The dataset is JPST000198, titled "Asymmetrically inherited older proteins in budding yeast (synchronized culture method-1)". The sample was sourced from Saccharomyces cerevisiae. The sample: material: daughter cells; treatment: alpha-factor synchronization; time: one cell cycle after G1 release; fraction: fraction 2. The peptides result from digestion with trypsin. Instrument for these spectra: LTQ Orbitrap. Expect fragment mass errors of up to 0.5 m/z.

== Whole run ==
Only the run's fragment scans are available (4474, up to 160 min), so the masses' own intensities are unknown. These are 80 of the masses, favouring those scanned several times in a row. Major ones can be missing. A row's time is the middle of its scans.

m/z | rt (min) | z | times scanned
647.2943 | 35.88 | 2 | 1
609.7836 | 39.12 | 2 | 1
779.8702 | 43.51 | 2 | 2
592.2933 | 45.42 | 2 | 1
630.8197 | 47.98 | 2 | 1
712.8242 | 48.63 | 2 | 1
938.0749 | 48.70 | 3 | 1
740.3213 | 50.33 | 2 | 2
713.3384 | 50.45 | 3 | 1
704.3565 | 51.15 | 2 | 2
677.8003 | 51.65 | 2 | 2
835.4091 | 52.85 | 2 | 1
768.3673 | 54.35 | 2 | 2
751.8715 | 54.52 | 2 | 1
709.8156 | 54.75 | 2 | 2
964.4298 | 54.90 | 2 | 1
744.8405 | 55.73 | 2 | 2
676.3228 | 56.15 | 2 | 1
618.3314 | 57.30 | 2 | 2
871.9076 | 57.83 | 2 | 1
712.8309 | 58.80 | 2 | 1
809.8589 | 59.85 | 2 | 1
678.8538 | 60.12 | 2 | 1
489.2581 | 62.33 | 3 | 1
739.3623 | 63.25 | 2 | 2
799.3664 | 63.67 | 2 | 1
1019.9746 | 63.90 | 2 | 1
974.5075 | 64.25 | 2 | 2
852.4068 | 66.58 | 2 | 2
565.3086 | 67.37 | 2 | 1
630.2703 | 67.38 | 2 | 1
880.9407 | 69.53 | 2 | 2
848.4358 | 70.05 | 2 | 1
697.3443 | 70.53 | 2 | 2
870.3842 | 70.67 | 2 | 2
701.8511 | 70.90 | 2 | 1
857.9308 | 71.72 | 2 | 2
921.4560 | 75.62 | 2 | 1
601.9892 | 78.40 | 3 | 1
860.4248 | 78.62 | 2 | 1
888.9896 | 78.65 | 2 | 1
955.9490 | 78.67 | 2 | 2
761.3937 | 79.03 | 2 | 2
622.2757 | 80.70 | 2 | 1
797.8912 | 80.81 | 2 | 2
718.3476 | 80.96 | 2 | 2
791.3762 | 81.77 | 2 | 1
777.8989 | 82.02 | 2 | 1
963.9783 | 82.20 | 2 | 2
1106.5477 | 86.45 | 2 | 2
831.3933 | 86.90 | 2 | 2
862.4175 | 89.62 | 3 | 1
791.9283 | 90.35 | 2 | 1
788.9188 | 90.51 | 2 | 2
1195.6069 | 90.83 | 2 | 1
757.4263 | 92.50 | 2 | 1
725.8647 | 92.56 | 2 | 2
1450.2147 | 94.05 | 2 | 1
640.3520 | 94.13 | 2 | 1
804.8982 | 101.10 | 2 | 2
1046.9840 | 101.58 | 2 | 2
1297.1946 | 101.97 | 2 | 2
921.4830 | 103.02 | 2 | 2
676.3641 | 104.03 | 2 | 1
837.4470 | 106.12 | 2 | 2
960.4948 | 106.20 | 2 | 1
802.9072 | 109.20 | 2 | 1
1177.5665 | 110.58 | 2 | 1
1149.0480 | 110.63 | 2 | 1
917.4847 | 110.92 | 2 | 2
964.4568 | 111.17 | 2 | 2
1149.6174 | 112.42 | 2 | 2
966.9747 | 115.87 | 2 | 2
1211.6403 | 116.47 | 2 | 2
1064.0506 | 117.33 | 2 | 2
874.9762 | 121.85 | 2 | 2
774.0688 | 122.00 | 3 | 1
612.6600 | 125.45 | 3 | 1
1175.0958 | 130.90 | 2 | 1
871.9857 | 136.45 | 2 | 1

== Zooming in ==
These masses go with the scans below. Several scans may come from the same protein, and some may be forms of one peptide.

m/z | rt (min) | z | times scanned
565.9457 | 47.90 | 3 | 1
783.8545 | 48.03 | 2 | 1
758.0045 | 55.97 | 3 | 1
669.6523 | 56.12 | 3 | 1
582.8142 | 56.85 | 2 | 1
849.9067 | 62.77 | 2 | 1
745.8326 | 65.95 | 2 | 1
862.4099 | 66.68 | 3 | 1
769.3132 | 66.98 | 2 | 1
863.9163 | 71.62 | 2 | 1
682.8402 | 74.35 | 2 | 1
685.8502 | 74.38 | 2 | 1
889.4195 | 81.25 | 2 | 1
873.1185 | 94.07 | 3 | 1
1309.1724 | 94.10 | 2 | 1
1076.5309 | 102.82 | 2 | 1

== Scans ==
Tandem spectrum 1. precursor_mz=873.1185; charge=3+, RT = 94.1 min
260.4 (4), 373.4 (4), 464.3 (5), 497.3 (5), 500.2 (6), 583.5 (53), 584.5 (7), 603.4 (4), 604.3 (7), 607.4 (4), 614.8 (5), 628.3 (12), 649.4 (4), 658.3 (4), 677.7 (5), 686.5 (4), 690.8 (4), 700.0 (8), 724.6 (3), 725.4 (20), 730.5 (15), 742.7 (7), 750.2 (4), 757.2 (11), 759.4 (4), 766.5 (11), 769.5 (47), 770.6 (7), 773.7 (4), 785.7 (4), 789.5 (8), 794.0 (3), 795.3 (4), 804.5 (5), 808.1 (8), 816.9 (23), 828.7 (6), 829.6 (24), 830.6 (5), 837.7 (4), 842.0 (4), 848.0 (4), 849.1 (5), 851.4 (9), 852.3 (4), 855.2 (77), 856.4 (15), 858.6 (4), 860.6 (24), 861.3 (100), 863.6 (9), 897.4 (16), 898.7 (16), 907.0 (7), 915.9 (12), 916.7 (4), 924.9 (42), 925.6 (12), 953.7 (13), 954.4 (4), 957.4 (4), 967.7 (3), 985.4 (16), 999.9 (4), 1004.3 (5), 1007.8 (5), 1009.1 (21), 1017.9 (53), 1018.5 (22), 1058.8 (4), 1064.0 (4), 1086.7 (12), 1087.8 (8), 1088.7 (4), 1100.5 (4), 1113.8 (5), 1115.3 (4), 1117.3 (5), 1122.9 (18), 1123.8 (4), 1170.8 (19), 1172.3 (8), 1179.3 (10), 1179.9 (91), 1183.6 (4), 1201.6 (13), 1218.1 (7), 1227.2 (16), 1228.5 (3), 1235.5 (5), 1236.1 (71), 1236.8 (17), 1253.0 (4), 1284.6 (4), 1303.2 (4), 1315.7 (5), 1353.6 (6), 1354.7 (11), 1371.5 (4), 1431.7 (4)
Putative peptide: EDFVIKPEAAGASTDTSEWPLLLK
Chance of being right: 99%
Source protein: H/ACA ribonucleoprotein complex subunit CBF5 (CBF5, P33322)
Labelled peaks: 373.4 [y3], 583.5 [y5], 584.5 [y5 M+1], 604.3 [b5], 614.8 [b12++], 759.4 [y14++], 766.5 [b15++], 769.5 [y6], 770.6 [y6 M+1], 816.9 [b16++], 829.6 [b7], 851.4 [b17-H2O++], 860.6 [b17++], 898.7 [y7], 915.9 [b18-H2O++], 924.9 [b18++], 985.4 [y8], 1007.8 [y19++], 1009.1 [b19-H2O++], 1017.9 [b19++], 1086.7 [y9], 1087.8 [y9 M+1], 1100.5 [b10], 1122.9 [b21++], 1170.8 [b22-H2O++], 1179.9 [b22++], 1183.6 [y10-H2O], 1201.6 [y10], 1227.2 [b23-H2O++], 1228.5 [b12], 1236.1 [b23++], 1315.7 [b13]

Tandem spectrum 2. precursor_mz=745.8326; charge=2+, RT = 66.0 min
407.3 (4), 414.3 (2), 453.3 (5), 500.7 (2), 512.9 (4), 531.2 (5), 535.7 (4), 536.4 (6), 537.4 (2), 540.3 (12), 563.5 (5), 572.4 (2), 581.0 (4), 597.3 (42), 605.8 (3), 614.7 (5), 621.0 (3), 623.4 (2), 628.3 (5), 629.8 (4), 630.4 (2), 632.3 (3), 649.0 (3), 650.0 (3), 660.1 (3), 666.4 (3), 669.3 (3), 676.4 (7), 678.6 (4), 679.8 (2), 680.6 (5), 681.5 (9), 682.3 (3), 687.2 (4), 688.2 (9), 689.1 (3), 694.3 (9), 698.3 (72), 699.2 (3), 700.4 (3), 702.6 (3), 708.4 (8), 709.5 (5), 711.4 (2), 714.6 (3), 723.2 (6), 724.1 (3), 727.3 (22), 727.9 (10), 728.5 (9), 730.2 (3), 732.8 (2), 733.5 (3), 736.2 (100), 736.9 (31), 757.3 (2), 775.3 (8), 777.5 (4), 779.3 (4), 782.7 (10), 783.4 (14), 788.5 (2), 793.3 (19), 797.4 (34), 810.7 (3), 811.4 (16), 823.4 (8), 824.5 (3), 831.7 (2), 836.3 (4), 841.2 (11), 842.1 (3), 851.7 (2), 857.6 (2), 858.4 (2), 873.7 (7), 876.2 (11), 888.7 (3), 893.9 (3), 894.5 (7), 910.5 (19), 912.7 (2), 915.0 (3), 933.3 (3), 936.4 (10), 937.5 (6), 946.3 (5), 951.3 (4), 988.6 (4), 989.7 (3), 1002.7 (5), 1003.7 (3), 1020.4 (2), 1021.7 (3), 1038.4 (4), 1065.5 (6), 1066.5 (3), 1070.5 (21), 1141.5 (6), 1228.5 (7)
Putative peptide: FDSAC(+57.02)LVTGSYDR
Chance of being right: 99%
Source protein: Mitochondrial division protein 1 (MDV1, P47025)
Labelled peaks: 453.3 [y3], 540.3 [y4], 597.3 [y5], 676.4 [b6-H2O], 694.3 [b6], 698.3 [y6], 699.2 [y6 M+1], 793.3 [b7], 797.4 [y7], 894.5 [b8], 910.5 [y8], 1070.5 [y9], 1141.5 [y10]

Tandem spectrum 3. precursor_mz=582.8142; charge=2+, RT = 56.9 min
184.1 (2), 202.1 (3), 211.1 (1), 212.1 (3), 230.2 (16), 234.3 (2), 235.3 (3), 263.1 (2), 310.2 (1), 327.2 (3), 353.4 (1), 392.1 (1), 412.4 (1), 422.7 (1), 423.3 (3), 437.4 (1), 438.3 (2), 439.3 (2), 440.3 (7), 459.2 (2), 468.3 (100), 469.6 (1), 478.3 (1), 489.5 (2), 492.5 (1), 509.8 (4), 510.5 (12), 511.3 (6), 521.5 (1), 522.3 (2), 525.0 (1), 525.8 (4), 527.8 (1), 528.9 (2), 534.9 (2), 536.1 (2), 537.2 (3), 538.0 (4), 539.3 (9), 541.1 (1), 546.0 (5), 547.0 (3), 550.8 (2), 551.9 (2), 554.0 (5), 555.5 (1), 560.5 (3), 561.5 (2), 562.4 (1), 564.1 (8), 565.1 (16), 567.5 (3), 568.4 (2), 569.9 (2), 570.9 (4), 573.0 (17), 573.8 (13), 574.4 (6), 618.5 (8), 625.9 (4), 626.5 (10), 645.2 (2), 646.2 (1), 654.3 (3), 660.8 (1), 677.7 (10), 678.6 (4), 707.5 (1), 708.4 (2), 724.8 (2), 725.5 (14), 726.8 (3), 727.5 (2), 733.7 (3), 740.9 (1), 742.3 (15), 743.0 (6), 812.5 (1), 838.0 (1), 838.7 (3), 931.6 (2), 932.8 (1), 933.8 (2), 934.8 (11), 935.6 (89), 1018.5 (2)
Putative peptide: NDPIVDASLSK(+6.02)
Chance of being right: 99%
Source protein: EH domain-containing and endocytosis protein 1 (EDE1, P34216)
Labelled peaks: 202.1 [a2], 212.1 [b2-H2O], 230.2 [b2], 327.2 [b3], 468.3 [y9++], 522.3 [b5-NH3], 525.8 [y10++], 539.3 [b5], 626.5 [y6], 654.3 [b6], 725.5 [y7 or b7], 838.7 [y8], 935.6 [y9]

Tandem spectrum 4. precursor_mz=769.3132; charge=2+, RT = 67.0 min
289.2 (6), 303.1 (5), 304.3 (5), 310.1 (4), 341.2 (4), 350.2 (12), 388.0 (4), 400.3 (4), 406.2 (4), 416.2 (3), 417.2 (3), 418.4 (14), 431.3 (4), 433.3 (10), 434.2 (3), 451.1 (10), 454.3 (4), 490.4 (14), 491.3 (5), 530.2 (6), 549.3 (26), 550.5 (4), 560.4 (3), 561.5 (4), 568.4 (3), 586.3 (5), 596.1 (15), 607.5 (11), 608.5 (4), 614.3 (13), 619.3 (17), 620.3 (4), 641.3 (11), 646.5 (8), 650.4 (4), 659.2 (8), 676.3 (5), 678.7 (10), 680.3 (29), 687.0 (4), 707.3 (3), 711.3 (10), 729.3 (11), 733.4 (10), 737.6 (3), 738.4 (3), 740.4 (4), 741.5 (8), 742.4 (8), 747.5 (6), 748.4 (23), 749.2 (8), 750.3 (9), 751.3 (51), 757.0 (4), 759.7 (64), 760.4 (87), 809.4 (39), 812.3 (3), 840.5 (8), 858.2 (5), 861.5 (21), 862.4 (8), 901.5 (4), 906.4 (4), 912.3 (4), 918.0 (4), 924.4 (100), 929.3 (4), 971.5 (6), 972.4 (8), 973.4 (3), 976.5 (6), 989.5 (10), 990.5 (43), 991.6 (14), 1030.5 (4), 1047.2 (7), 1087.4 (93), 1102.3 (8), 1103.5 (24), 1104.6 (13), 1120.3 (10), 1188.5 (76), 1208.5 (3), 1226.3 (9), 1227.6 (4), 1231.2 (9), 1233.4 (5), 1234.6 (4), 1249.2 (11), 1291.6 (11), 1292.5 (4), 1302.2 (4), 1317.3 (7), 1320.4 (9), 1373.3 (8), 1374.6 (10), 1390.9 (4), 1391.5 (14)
Putative peptide: YGETYDEMMEAAK
Chance of being right: 99%
Source protein: Chromo domain-containing protein 1 (CHD1, P32657)
Labelled peaks: 289.2 [y3], 350.2 [b3], 400.3 [y4-H2O], 418.4 [y4], 451.1 [b4], 549.3 [y5], 550.5 [y5 M+1], 586.3 [a5], 614.3 [b5], 659.2 [y11++], 680.3 [y6], 711.3 [b6-H2O], 729.3 [b6], 760.4 [p-H2O++], 809.4 [y7], 906.4 [y8-H2O], 924.4 [y8], 989.5 [b8], 1087.4 [y9], 1102.3 [b9-H2O], 1188.5 [y10], 1320.4 [b11], 1374.6 [y12], 1391.5 [b12]

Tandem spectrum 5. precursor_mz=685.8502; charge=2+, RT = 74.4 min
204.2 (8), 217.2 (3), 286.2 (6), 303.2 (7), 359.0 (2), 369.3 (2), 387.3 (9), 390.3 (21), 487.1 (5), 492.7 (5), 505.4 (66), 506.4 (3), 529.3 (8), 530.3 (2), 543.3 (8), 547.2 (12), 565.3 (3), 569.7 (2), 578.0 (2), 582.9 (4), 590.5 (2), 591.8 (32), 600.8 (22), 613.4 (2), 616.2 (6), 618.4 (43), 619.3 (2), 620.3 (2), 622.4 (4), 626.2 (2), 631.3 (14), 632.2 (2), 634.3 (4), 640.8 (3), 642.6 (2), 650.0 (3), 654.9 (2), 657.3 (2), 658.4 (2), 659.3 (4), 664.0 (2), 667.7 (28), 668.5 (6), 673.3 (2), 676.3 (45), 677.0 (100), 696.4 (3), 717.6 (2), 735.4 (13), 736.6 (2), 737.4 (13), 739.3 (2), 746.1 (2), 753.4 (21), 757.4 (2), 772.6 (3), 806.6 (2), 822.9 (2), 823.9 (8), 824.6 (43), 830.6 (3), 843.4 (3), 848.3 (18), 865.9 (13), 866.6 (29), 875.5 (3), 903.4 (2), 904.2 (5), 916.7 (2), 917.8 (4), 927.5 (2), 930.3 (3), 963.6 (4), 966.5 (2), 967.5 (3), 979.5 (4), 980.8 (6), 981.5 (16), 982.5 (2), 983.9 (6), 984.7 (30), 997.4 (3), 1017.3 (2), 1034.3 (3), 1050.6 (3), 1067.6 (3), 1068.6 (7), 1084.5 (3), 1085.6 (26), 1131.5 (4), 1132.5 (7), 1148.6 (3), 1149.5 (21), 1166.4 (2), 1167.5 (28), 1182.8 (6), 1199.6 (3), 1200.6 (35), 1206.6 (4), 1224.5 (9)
Putative peptide: GIDTC(+57.02)SLIDSVGK(+6.02)
Chance of being right: 99%
Source protein: Probable electron transfer flavoprotein subunit beta (CIR1, P42940)
Labelled peaks: 286.2 [b3], 387.3 [b4], 529.3 [b5-H2O], 530.3 [b5-H2O M+1], 543.3 [y10++], 547.2 [b5], 591.8 [y11-H2O++], 600.8 [y11++], 616.2 [b6-H2O], 634.3 [b6], 677.0 [p-H2O++], 737.4 [y7], 806.6 [y8-H2O], 824.6 [y8], 966.5 [y9-H2O], 967.5 [y9-NH3], 984.7 [y9], 1067.6 [y10-H2O], 1068.6 [y10-NH3], 1085.6 [y10], 1200.6 [y11]

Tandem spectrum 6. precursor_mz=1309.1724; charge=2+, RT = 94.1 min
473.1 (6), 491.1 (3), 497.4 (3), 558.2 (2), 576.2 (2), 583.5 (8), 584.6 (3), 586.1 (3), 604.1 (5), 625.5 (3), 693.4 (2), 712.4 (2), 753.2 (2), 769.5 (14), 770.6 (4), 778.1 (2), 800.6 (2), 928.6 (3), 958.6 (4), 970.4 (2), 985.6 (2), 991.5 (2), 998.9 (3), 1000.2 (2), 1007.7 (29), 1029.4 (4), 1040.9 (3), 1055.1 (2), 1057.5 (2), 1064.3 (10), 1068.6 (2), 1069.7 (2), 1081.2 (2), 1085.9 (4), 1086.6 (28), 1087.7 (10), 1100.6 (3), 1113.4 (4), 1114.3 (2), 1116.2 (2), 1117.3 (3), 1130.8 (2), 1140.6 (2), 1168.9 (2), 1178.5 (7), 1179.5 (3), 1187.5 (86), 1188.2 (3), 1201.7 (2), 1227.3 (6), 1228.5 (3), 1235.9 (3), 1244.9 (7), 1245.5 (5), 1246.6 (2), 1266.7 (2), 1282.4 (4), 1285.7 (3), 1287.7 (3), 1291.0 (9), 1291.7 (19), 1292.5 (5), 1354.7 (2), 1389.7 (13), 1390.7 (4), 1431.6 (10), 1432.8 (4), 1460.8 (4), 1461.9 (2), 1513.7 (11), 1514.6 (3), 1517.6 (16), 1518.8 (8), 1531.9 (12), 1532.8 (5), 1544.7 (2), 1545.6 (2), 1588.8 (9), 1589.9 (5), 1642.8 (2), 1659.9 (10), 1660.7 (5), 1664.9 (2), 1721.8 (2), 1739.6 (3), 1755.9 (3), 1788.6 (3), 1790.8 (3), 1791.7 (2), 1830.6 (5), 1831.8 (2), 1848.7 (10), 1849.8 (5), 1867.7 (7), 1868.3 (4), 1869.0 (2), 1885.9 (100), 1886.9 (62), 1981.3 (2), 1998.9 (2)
Same neutral mass as scan 1, at another charge and at about the same time. Recurring here: that scan's b5, b10, y5, y6, y8, y9, y10 and y19++.
Putative peptide: EDFVIKPEAAGASTDTSEWPLLLK
Chance of being right: 99%
Source protein: H/ACA ribonucleoprotein complex subunit CBF5 (CBF5, P33322)
Labelled peaks: 473.1 [b4-H2O], 491.1 [b4], 583.5 [y5], 584.6 [y5 M+1], 586.1 [b5-H2O], 604.1 [b5], 769.5 [y6], 770.6 [y6 M+1], 958.6 [b8], 985.6 [y8], 1007.7 [y19++], 1029.4 [b9], 1064.3 [y20++], 1068.6 [y9-H2O], 1086.6 [y9], 1087.7 [y9 M+1], 1100.6 [b10], 1187.5 [y22++], 1201.7 [y10], 1244.9 [y23++], 1285.7 [y11-NH3], 1287.7 [a13], 1389.7 [y12], 1390.7 [y12 M+1], 1460.8 [y13], 1461.9 [y13 M+1], 1513.7 [b15-H2O], 1517.6 [y14], 1518.8 [y14 M+1], 1531.9 [b15], 1532.8 [b15 M+1], 1588.8 [y15], 1589.9 [y15 M+1], 1659.9 [y16], 1660.7 [y16 M+1], 1848.7 [b18], 1849.8 [b18 M+1], 1885.9 [y18], 1886.9 [y18 M+1]

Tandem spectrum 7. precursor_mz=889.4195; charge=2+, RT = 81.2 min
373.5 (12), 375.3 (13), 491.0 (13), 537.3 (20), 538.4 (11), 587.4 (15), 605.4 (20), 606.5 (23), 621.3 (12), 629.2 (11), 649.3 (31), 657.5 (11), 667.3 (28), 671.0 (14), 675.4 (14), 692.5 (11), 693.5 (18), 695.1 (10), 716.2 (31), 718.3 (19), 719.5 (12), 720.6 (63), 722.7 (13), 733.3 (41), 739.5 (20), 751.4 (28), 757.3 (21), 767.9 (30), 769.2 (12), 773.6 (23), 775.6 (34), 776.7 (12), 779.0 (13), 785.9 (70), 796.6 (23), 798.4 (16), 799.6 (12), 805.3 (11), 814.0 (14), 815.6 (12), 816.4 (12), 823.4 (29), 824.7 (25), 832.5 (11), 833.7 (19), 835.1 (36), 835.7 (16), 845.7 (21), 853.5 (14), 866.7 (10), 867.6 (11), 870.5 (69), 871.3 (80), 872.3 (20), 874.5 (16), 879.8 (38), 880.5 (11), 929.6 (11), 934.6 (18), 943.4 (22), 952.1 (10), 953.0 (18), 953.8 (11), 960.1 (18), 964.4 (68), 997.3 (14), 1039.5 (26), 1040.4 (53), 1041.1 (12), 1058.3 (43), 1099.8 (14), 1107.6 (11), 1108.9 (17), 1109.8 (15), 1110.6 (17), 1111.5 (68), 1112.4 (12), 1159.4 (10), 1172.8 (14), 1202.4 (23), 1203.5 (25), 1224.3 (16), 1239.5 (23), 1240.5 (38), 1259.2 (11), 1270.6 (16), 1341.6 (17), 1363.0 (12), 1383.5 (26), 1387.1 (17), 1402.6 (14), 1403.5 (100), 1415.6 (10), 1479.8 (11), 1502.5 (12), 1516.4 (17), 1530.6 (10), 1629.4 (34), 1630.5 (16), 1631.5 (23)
Putative peptide: TC(+57.02)IYEFEDPEVLEK(+6.02)
Chance of being right: 99%
Source protein: RNA annealing protein YRA2 (YRA2, P36036)
Labelled peaks: 667.3 [b5], 880.5 [p-H2O++], 943.4 [b7], 964.4 [y8], 1040.4 [b8-H2O], 1058.3 [b8], 1111.5 [y9], 1112.4 [y9 M+1], 1240.5 [y10], 1383.5 [b11], 1403.5 [y11]

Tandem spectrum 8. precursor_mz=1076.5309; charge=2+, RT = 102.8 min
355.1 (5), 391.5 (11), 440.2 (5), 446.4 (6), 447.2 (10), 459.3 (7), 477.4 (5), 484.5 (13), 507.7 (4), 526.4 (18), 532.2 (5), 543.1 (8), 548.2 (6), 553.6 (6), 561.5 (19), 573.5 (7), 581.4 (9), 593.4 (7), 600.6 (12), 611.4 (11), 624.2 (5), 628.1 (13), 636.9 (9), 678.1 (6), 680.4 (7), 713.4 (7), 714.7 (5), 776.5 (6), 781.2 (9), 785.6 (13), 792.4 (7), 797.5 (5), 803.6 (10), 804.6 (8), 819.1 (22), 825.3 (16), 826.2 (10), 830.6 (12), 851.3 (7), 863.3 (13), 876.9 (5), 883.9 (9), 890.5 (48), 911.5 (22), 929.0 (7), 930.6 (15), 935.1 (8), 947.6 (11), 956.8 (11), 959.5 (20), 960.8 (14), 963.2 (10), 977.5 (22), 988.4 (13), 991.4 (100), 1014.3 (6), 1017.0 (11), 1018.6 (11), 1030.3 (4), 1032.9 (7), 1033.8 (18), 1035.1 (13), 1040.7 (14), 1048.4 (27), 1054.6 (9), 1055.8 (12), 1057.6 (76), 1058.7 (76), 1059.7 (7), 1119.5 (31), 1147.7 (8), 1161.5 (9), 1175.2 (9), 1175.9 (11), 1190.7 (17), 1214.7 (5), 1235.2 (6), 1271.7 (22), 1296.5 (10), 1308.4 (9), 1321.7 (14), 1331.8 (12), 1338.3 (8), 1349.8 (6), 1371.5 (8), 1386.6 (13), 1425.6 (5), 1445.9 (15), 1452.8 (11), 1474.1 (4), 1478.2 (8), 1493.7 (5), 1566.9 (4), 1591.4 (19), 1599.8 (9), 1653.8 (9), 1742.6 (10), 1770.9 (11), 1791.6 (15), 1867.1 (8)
Putative peptide: VAPGVEFYVAAASSEIEADAR
Chance of being right: 99%
Source protein: Homoaconitase, mitochondrial (LYS4, P49367)
Labelled peaks: 543.1 [y5-H2O], 553.6 [b6], 561.5 [y5], 803.6 [y7], 863.3 [b8], 890.5 [y8], 959.5 [y9-H2O], 977.5 [y9], 991.4 [y19++], 1033.8 [b10], 1048.4 [y10], 1119.5 [y11], 1147.7 [a12], 1190.7 [y12], 1271.7 [y13-H2O], 1331.8 [b14-H2O], 1349.8 [b14], 1452.8 [y14], 1599.8 [y15], 1867.1 [y18-H2O]

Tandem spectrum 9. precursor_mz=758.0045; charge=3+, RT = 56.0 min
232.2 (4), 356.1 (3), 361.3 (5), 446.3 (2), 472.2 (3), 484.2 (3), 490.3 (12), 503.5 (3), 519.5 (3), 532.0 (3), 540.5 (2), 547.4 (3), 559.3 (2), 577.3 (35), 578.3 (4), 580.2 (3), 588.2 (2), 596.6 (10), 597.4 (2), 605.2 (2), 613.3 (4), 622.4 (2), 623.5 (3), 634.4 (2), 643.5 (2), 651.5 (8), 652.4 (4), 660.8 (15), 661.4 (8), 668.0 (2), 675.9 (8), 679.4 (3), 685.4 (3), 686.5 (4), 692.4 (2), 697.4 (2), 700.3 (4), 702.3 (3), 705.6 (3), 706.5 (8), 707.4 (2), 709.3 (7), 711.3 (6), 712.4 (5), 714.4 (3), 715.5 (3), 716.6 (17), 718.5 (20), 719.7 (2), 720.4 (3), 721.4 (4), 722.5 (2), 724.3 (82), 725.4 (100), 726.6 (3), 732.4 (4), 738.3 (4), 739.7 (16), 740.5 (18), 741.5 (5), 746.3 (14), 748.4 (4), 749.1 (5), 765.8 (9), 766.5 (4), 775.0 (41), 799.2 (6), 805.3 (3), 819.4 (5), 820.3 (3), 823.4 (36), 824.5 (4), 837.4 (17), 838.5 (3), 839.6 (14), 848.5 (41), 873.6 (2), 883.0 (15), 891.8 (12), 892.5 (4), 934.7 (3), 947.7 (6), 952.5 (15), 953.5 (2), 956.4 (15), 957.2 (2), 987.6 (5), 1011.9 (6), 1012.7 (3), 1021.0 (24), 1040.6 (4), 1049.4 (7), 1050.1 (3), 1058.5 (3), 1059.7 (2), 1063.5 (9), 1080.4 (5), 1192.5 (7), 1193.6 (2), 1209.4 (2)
Putative peptide: VPSHEEASPEEQEVFSEEGR
Chance of being right: 99%
Source protein: SMY2 homolog 2 (SYH1, Q02875)
Labelled peaks: 232.2 [y2], 361.3 [y3], 490.3 [y4], 559.3 [y5-H2O], 577.3 [y5], 578.3 [y5 M+1], 660.8 [b12++ or y11-H2O++], 679.4 [b6], 716.6 [b13-H2O++], 718.5 [y12++], 724.3 [y6], 725.4 [b13++], 775.0 [b14++], 819.4 [b8-H2O], 820.3 [b8-H2O M+1], 823.4 [y7], 824.5 [y7 M+1], 837.4 [b8], 838.5 [b8 M+1], 839.6 [b15-H2O++], 848.5 [b15++], 883.0 [b16-H2O++], 891.8 [b16++], 952.5 [y8], 953.5 [y8 M+1], 956.4 [b17++], 1021.0 [b18++], 1049.4 [b19++], 1063.5 [b10], 1080.4 [y9]

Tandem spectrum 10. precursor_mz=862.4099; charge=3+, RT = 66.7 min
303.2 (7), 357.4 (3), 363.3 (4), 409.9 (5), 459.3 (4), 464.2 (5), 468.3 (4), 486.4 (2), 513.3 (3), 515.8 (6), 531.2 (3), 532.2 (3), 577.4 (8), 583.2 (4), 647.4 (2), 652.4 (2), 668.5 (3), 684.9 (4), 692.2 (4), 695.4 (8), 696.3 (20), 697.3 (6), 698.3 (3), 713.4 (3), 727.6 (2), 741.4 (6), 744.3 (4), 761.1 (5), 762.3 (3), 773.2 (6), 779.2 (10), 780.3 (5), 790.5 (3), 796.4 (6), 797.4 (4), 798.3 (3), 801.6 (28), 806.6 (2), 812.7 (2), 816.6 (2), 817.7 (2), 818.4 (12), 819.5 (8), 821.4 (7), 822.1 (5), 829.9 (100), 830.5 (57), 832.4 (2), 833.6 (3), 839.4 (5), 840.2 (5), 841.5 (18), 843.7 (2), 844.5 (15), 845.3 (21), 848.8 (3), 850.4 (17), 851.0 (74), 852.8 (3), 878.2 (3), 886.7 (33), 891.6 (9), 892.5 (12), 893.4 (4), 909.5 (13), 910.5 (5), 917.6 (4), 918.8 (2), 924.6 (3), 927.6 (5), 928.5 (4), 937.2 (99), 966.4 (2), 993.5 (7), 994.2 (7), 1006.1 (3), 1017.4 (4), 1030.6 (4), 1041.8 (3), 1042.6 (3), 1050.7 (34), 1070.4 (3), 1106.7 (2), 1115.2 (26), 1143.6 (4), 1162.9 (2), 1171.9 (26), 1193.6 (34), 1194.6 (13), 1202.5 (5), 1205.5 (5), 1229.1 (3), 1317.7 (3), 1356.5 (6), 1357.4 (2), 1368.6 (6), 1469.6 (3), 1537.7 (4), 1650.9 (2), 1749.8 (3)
Putative peptide: QDIENLTIGGGNNNDIVGNDNDKR
Chance of being right: 99%
Source protein: Chromatin structure-remodeling complex subunit RSC4 (RSC4, Q02206)
Labelled peaks: 303.2 [y2], 468.3 [b4-H2O], 486.4 [b4], 583.2 [b5-NH3], 647.4 [y5], 696.3 [b6-NH3], 697.3 [b6-NH3 M+1], 713.4 [b6], 796.4 [b7-H2O], 801.6 [y15++], 818.4 [y7], 819.5 [y7 M+1], 829.9 [y16++], 886.7 [y17++], 909.5 [b8-H2O], 927.6 [b8], 937.2 [y18++], 993.5 [y19++], 1030.6 [y9], 1050.7 [y20++], 1115.2 [y21++], 1171.9 [y22++], 1229.1 [y23++]

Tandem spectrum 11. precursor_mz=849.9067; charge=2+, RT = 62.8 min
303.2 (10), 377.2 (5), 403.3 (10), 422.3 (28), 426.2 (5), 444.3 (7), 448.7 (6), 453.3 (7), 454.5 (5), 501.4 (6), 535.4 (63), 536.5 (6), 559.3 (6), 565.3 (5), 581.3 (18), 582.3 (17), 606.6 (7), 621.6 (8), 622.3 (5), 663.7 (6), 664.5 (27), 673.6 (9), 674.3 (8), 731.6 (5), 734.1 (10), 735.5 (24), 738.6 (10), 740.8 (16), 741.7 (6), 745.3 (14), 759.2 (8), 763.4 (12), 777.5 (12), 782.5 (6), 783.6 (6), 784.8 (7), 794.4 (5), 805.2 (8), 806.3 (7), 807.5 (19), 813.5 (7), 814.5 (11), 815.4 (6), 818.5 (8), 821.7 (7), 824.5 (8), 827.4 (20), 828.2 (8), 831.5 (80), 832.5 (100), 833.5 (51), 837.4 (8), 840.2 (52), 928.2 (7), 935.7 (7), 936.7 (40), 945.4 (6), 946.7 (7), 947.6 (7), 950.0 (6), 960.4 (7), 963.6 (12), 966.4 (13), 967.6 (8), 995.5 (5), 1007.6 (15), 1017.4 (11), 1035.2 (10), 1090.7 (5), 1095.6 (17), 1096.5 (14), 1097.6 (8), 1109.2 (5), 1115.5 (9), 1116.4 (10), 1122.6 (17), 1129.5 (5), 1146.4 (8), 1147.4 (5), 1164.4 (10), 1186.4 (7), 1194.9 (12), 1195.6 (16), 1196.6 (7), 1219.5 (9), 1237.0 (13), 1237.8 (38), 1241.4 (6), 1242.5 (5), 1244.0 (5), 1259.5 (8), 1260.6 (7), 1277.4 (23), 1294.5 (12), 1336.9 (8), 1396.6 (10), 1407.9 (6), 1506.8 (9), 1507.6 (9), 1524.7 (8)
Putative peptide: SMGSVDDASNAEILQR(+6.02)
Chance of being right: 99%
Source protein: RNA-binding protein RMD9-like, mitochondrial (YBR238C, P38330)
Labelled peaks: 422.3 [y3], 444.3 [b5-H2O], 535.4 [y4], 536.5 [y4 M+1], 559.3 [b6-H2O], 664.5 [y5], 674.3 [b7-H2O], 735.5 [y6], 745.3 [b8-H2O], 763.4 [b8], 831.5 [y7-H2O], 832.5 [y7-NH3], 833.5 [y7-NH3 M+1], 936.7 [y8], 1007.6 [y9], 1017.4 [b11-H2O], 1122.6 [y10], 1164.4 [b12], 1237.8 [y11], 1259.5 [b13-H2O], 1277.4 [b13]

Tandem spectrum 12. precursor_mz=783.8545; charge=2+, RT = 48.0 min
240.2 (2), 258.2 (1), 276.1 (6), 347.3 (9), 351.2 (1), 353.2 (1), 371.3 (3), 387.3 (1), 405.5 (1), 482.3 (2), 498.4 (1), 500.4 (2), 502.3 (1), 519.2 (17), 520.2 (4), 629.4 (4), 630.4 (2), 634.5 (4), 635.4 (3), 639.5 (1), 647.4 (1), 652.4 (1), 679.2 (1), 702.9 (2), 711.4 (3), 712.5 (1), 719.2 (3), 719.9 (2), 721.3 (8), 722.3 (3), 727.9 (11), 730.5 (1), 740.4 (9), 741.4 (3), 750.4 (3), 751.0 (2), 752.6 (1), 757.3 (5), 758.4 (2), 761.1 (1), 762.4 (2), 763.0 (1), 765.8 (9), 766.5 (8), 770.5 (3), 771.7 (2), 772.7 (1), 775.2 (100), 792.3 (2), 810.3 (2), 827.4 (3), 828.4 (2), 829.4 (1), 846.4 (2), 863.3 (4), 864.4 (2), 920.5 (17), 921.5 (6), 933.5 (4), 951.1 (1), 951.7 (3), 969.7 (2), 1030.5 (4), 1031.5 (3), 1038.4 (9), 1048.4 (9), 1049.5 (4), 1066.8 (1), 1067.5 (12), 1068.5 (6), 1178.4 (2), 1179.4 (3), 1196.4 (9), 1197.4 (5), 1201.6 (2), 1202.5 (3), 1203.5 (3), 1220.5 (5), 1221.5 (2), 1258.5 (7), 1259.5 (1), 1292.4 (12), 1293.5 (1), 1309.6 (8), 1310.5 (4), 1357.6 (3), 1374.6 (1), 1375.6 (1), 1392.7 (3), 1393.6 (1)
Putative peptide: EKIEFGAASDGDGDR
Chance of being right: 99%
Source protein: Phosphoglucomutase 2 (PGM2, P37012)
Labelled peaks: 347.3 [y3], 371.3 [b3], 482.3 [b4-H2O], 519.2 [y5], 520.2 [y5 M+1], 629.4 [b5-H2O], 721.3 [y7], 722.3 [y7 M+1], 757.3 [b7-H2O], 775.2 [p-H2O++], 846.4 [b8], 863.3 [y9], 864.4 [y9 M+1], 920.5 [y10], 921.5 [y10 M+1], 933.5 [b9], 1030.5 [b10-H2O], 1048.4 [b10], 1067.5 [y11], 1068.5 [y11 M+1], 1178.4 [y12-H2O], 1179.4 [y12-NH3], 1196.4 [y12], 1197.4 [y12 M+1], 1202.5 [b12-H2O], 1220.5 [b12], 1221.5 [b12 M+1], 1292.4 [y13-NH3], 1293.5 [y13-NH3 M+1], 1309.6 [y13], 1310.5 [y13 M+1], 1392.7 [b14], 1393.6 [b14 M+1]

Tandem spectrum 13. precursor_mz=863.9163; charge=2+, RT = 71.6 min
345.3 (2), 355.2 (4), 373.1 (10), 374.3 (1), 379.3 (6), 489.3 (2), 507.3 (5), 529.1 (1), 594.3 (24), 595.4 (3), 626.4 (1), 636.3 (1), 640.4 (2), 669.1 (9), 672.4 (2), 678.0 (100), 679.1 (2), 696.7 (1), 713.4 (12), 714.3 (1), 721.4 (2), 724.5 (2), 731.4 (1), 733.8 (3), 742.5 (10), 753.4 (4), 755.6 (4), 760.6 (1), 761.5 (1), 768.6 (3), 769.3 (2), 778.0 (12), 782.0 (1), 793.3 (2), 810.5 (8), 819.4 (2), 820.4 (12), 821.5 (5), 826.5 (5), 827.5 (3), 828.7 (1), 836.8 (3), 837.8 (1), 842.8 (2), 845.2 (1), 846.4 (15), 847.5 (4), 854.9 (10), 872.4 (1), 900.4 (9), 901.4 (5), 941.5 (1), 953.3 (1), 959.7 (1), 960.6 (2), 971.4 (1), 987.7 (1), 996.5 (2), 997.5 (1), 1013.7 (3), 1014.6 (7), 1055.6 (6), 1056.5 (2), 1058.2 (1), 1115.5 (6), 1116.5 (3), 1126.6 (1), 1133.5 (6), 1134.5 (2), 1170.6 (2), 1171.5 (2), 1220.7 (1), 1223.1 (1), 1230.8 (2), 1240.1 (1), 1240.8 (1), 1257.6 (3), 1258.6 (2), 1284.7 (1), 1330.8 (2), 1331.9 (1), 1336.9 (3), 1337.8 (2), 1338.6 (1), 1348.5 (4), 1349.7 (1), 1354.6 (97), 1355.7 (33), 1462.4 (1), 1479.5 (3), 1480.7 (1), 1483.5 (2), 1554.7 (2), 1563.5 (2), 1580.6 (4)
Putative peptide: ATAEPSDNDILSQMTK(+6.02)
Chance of being right: 99%
Source protein: Apurinic-apyrimidinic endonuclease 1 (APN1, P22936)
Labelled peaks: 355.2 [b4-H2O], 373.1 [b4], 678.0 [y12++], 713.4 [y6], 714.3 [y6 M+1], 742.5 [y13++], 778.0 [y14++], 826.5 [y7], 827.5 [y7 M+1], 854.9 [p-H2O++], 996.5 [b10-H2O], 1014.6 [b10], 1055.6 [y9], 1056.5 [y9 M+1], 1170.6 [y10], 1171.5 [y10 M+1], 1257.6 [y11], 1258.6 [y11 M+1], 1354.6 [y12], 1355.7 [y12 M+1], 1483.5 [y13]

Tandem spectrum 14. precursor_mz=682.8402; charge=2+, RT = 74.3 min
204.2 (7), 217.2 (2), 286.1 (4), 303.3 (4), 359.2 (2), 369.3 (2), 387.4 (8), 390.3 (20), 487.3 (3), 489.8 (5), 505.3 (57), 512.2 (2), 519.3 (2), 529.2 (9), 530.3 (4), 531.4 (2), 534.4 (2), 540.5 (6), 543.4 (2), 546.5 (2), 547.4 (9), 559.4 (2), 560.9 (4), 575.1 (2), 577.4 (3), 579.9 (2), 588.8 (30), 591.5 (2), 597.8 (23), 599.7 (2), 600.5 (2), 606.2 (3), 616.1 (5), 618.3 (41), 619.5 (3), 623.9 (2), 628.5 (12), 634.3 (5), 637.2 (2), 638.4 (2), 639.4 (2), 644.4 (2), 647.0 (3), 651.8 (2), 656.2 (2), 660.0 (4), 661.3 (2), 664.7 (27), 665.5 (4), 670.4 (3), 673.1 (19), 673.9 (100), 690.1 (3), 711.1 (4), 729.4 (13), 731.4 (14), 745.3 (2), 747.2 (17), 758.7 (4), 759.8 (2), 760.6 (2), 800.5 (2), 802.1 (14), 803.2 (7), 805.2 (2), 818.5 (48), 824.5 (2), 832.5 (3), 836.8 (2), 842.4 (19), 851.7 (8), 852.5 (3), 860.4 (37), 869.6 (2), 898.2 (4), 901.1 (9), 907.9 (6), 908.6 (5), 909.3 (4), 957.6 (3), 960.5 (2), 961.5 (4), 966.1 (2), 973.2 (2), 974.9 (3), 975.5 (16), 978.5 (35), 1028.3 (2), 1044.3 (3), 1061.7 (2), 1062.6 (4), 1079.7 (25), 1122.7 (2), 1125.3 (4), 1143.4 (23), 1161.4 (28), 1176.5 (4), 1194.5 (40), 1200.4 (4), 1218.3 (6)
Against scan 5, the neutral mass is about 6.02 Da lighter. Recurring here: scan 5's b4, b5 and b6. Moved by the same mass: scan 5's y7 to 731.4, y8 to 818.5, y9 to 978.5, y10 to 1079.7, y11 to 1194.5.
Putative peptide: GIDTC(+57.02)SLIDSVGK
Chance of being right: 99%
Source protein: Probable electron transfer flavoprotein subunit beta (CIR1, P42940)
Labelled peaks: 204.2 [y2], 303.3 [y3], 387.4 [b4], 390.3 [y4], 505.3 [y5], 529.2 [b5-H2O], 530.3 [b5-H2O M+1], 547.4 [b5], 588.8 [y11-H2O++], 597.8 [y11++], 606.2 [a6], 616.1 [b6-H2O], 618.3 [y6], 619.5 [y6 M+1], 634.3 [b6], 673.9 [p-H2O++], 729.4 [b7-H2O], 731.4 [y7], 747.2 [b7], 800.5 [y8-H2O], 818.5 [y8], 842.4 [b8-H2O], 860.4 [b8], 961.5 [y9-NH3], 975.5 [b9], 978.5 [y9], 1044.3 [b10-H2O], 1079.7 [y10], 1143.4 [b11-H2O], 1161.4 [b11], 1176.5 [y11-H2O], 1194.5 [y11], 1200.4 [b12-H2O]

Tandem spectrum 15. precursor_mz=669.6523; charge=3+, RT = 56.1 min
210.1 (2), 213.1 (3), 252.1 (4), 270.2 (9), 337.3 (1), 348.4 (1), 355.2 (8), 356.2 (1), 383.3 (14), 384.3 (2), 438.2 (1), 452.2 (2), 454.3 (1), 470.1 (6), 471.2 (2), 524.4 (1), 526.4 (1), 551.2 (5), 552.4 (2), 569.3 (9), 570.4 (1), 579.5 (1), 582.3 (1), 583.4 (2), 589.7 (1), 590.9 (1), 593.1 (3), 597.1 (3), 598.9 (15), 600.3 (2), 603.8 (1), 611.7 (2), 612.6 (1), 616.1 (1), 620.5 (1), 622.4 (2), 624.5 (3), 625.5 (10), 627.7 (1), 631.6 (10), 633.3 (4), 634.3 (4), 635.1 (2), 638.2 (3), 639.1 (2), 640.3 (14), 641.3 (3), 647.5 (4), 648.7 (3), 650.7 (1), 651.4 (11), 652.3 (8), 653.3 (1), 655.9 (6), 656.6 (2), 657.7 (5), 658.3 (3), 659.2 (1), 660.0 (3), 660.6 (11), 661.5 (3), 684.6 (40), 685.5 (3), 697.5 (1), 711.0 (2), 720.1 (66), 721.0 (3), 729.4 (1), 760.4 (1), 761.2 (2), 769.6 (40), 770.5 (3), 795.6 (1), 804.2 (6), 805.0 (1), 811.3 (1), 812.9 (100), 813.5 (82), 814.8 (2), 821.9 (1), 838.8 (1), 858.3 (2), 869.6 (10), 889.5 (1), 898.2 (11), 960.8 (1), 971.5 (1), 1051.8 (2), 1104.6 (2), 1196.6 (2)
Putative peptide: DPGLSVAGNPQLEEHDNSK
Chance of being right: 99%
Source protein: Vacuolar protein sorting-associated protein 5 (VPS5, Q92331)
Labelled peaks: 213.1 [b2], 252.1 [b3-H2O], 270.2 [b3], 355.2 [a4], 383.3 [b4], 384.3 [b4 M+1], 452.2 [b5-H2O], 470.1 [b5], 471.2 [b5 M+1], 569.3 [b6], 570.4 [b6 M+1], 598.9 [y10++], 625.5 [y18-H2O+++], 631.6 [y18+++], 640.3 [b7], 641.3 [b7 M+1], 655.9 [y11++], 684.6 [y12++], 720.1 [y13++], 769.6 [y14++], 812.9 [y15++], 858.3 [y7], 869.6 [y16++], 898.2 [y17++]

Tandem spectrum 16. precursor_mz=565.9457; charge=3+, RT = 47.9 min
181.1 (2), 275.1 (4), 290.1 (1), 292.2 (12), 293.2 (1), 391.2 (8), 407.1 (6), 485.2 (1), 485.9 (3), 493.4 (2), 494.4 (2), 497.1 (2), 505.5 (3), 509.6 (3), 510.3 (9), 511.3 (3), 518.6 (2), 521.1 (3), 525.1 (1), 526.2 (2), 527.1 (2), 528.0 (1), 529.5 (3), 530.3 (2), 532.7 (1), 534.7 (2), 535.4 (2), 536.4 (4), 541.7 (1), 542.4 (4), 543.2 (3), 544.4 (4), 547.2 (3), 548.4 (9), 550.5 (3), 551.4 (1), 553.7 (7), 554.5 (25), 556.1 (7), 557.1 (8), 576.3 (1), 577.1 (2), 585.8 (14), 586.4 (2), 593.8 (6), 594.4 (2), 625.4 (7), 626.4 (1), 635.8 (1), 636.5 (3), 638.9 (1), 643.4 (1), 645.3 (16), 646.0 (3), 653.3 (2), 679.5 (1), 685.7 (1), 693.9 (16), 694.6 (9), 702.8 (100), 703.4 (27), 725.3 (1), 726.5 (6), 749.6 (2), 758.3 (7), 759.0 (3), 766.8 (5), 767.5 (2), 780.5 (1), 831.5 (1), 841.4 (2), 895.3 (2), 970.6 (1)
Putative peptide: YQDLSNK(+6.02)DTDLTDR(+6.02)
Chance of being right: 99%
Source protein: EH domain-containing and endocytosis protein 1 (EDE1, P34216)
Labelled peaks: 181.1 [y1], 275.1 [b2-NH3], 292.2 [b2], 407.1 [b3], 485.9 [b8++], 510.3 [y4], 511.3 [y4 M+1], 593.8 [b10++], 625.4 [y5], 626.4 [y5 M+1], 645.3 [y11++], 693.9 [y12-H2O++], 702.8 [y12++], 726.5 [y6], 766.8 [y13++], 841.4 [y7]

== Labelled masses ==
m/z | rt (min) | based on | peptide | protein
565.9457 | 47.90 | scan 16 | YQDLSNK(+6.02)DTDLTDR(+6.02) | EDE1
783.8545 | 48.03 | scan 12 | EKIEFGAASDGDGDR | PGM2
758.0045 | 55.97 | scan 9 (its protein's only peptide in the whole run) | VPSHEEASPEEQEVFSEEGR | SYH1 (rests on one peptide)
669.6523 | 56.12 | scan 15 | DPGLSVAGNPQLEEHDNSK | VPS5
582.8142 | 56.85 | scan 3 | NDPIVDASLSK(+6.02) | EDE1
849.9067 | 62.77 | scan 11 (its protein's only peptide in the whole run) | SMGSVDDASNAEILQR(+6.02) | YBR238C (rests on one peptide)
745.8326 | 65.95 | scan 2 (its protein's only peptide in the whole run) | FDSAC(+57.02)LVTGSYDR | MDV1 (rests on one peptide)
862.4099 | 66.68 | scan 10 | QDIENLTIGGGNNNDIVGNDNDKR | RSC4
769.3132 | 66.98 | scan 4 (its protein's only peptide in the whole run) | YGETYDEMMEAAK | CHD1 (rests on one peptide)
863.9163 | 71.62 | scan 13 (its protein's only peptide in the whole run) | ATAEPSDNDILSQMTK(+6.02) | APN1 (rests on one peptide)
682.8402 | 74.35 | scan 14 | GIDTC(+57.02)SLIDSVGK | CIR1
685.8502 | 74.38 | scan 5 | GIDTC(+57.02)SLIDSVGK(+6.02) | CIR1
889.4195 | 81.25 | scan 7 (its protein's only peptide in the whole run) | TC(+57.02)IYEFEDPEVLEK(+6.02) | YRA2 (rests on one peptide)
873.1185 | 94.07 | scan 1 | EDFVIKPEAAGASTDTSEWPLLLK | CBF5
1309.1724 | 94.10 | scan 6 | EDFVIKPEAAGASTDTSEWPLLLK | CBF5
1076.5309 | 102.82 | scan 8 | VAPGVEFYVAAASSEIEADAR | LYS4

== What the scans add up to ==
- Scans 3 and 16: 2 peptides of EH domain-containing and endocytosis protein 1 (EDE1, P34216). These scans cover residues 802-815 and 1319-1329 of its 1381 residues.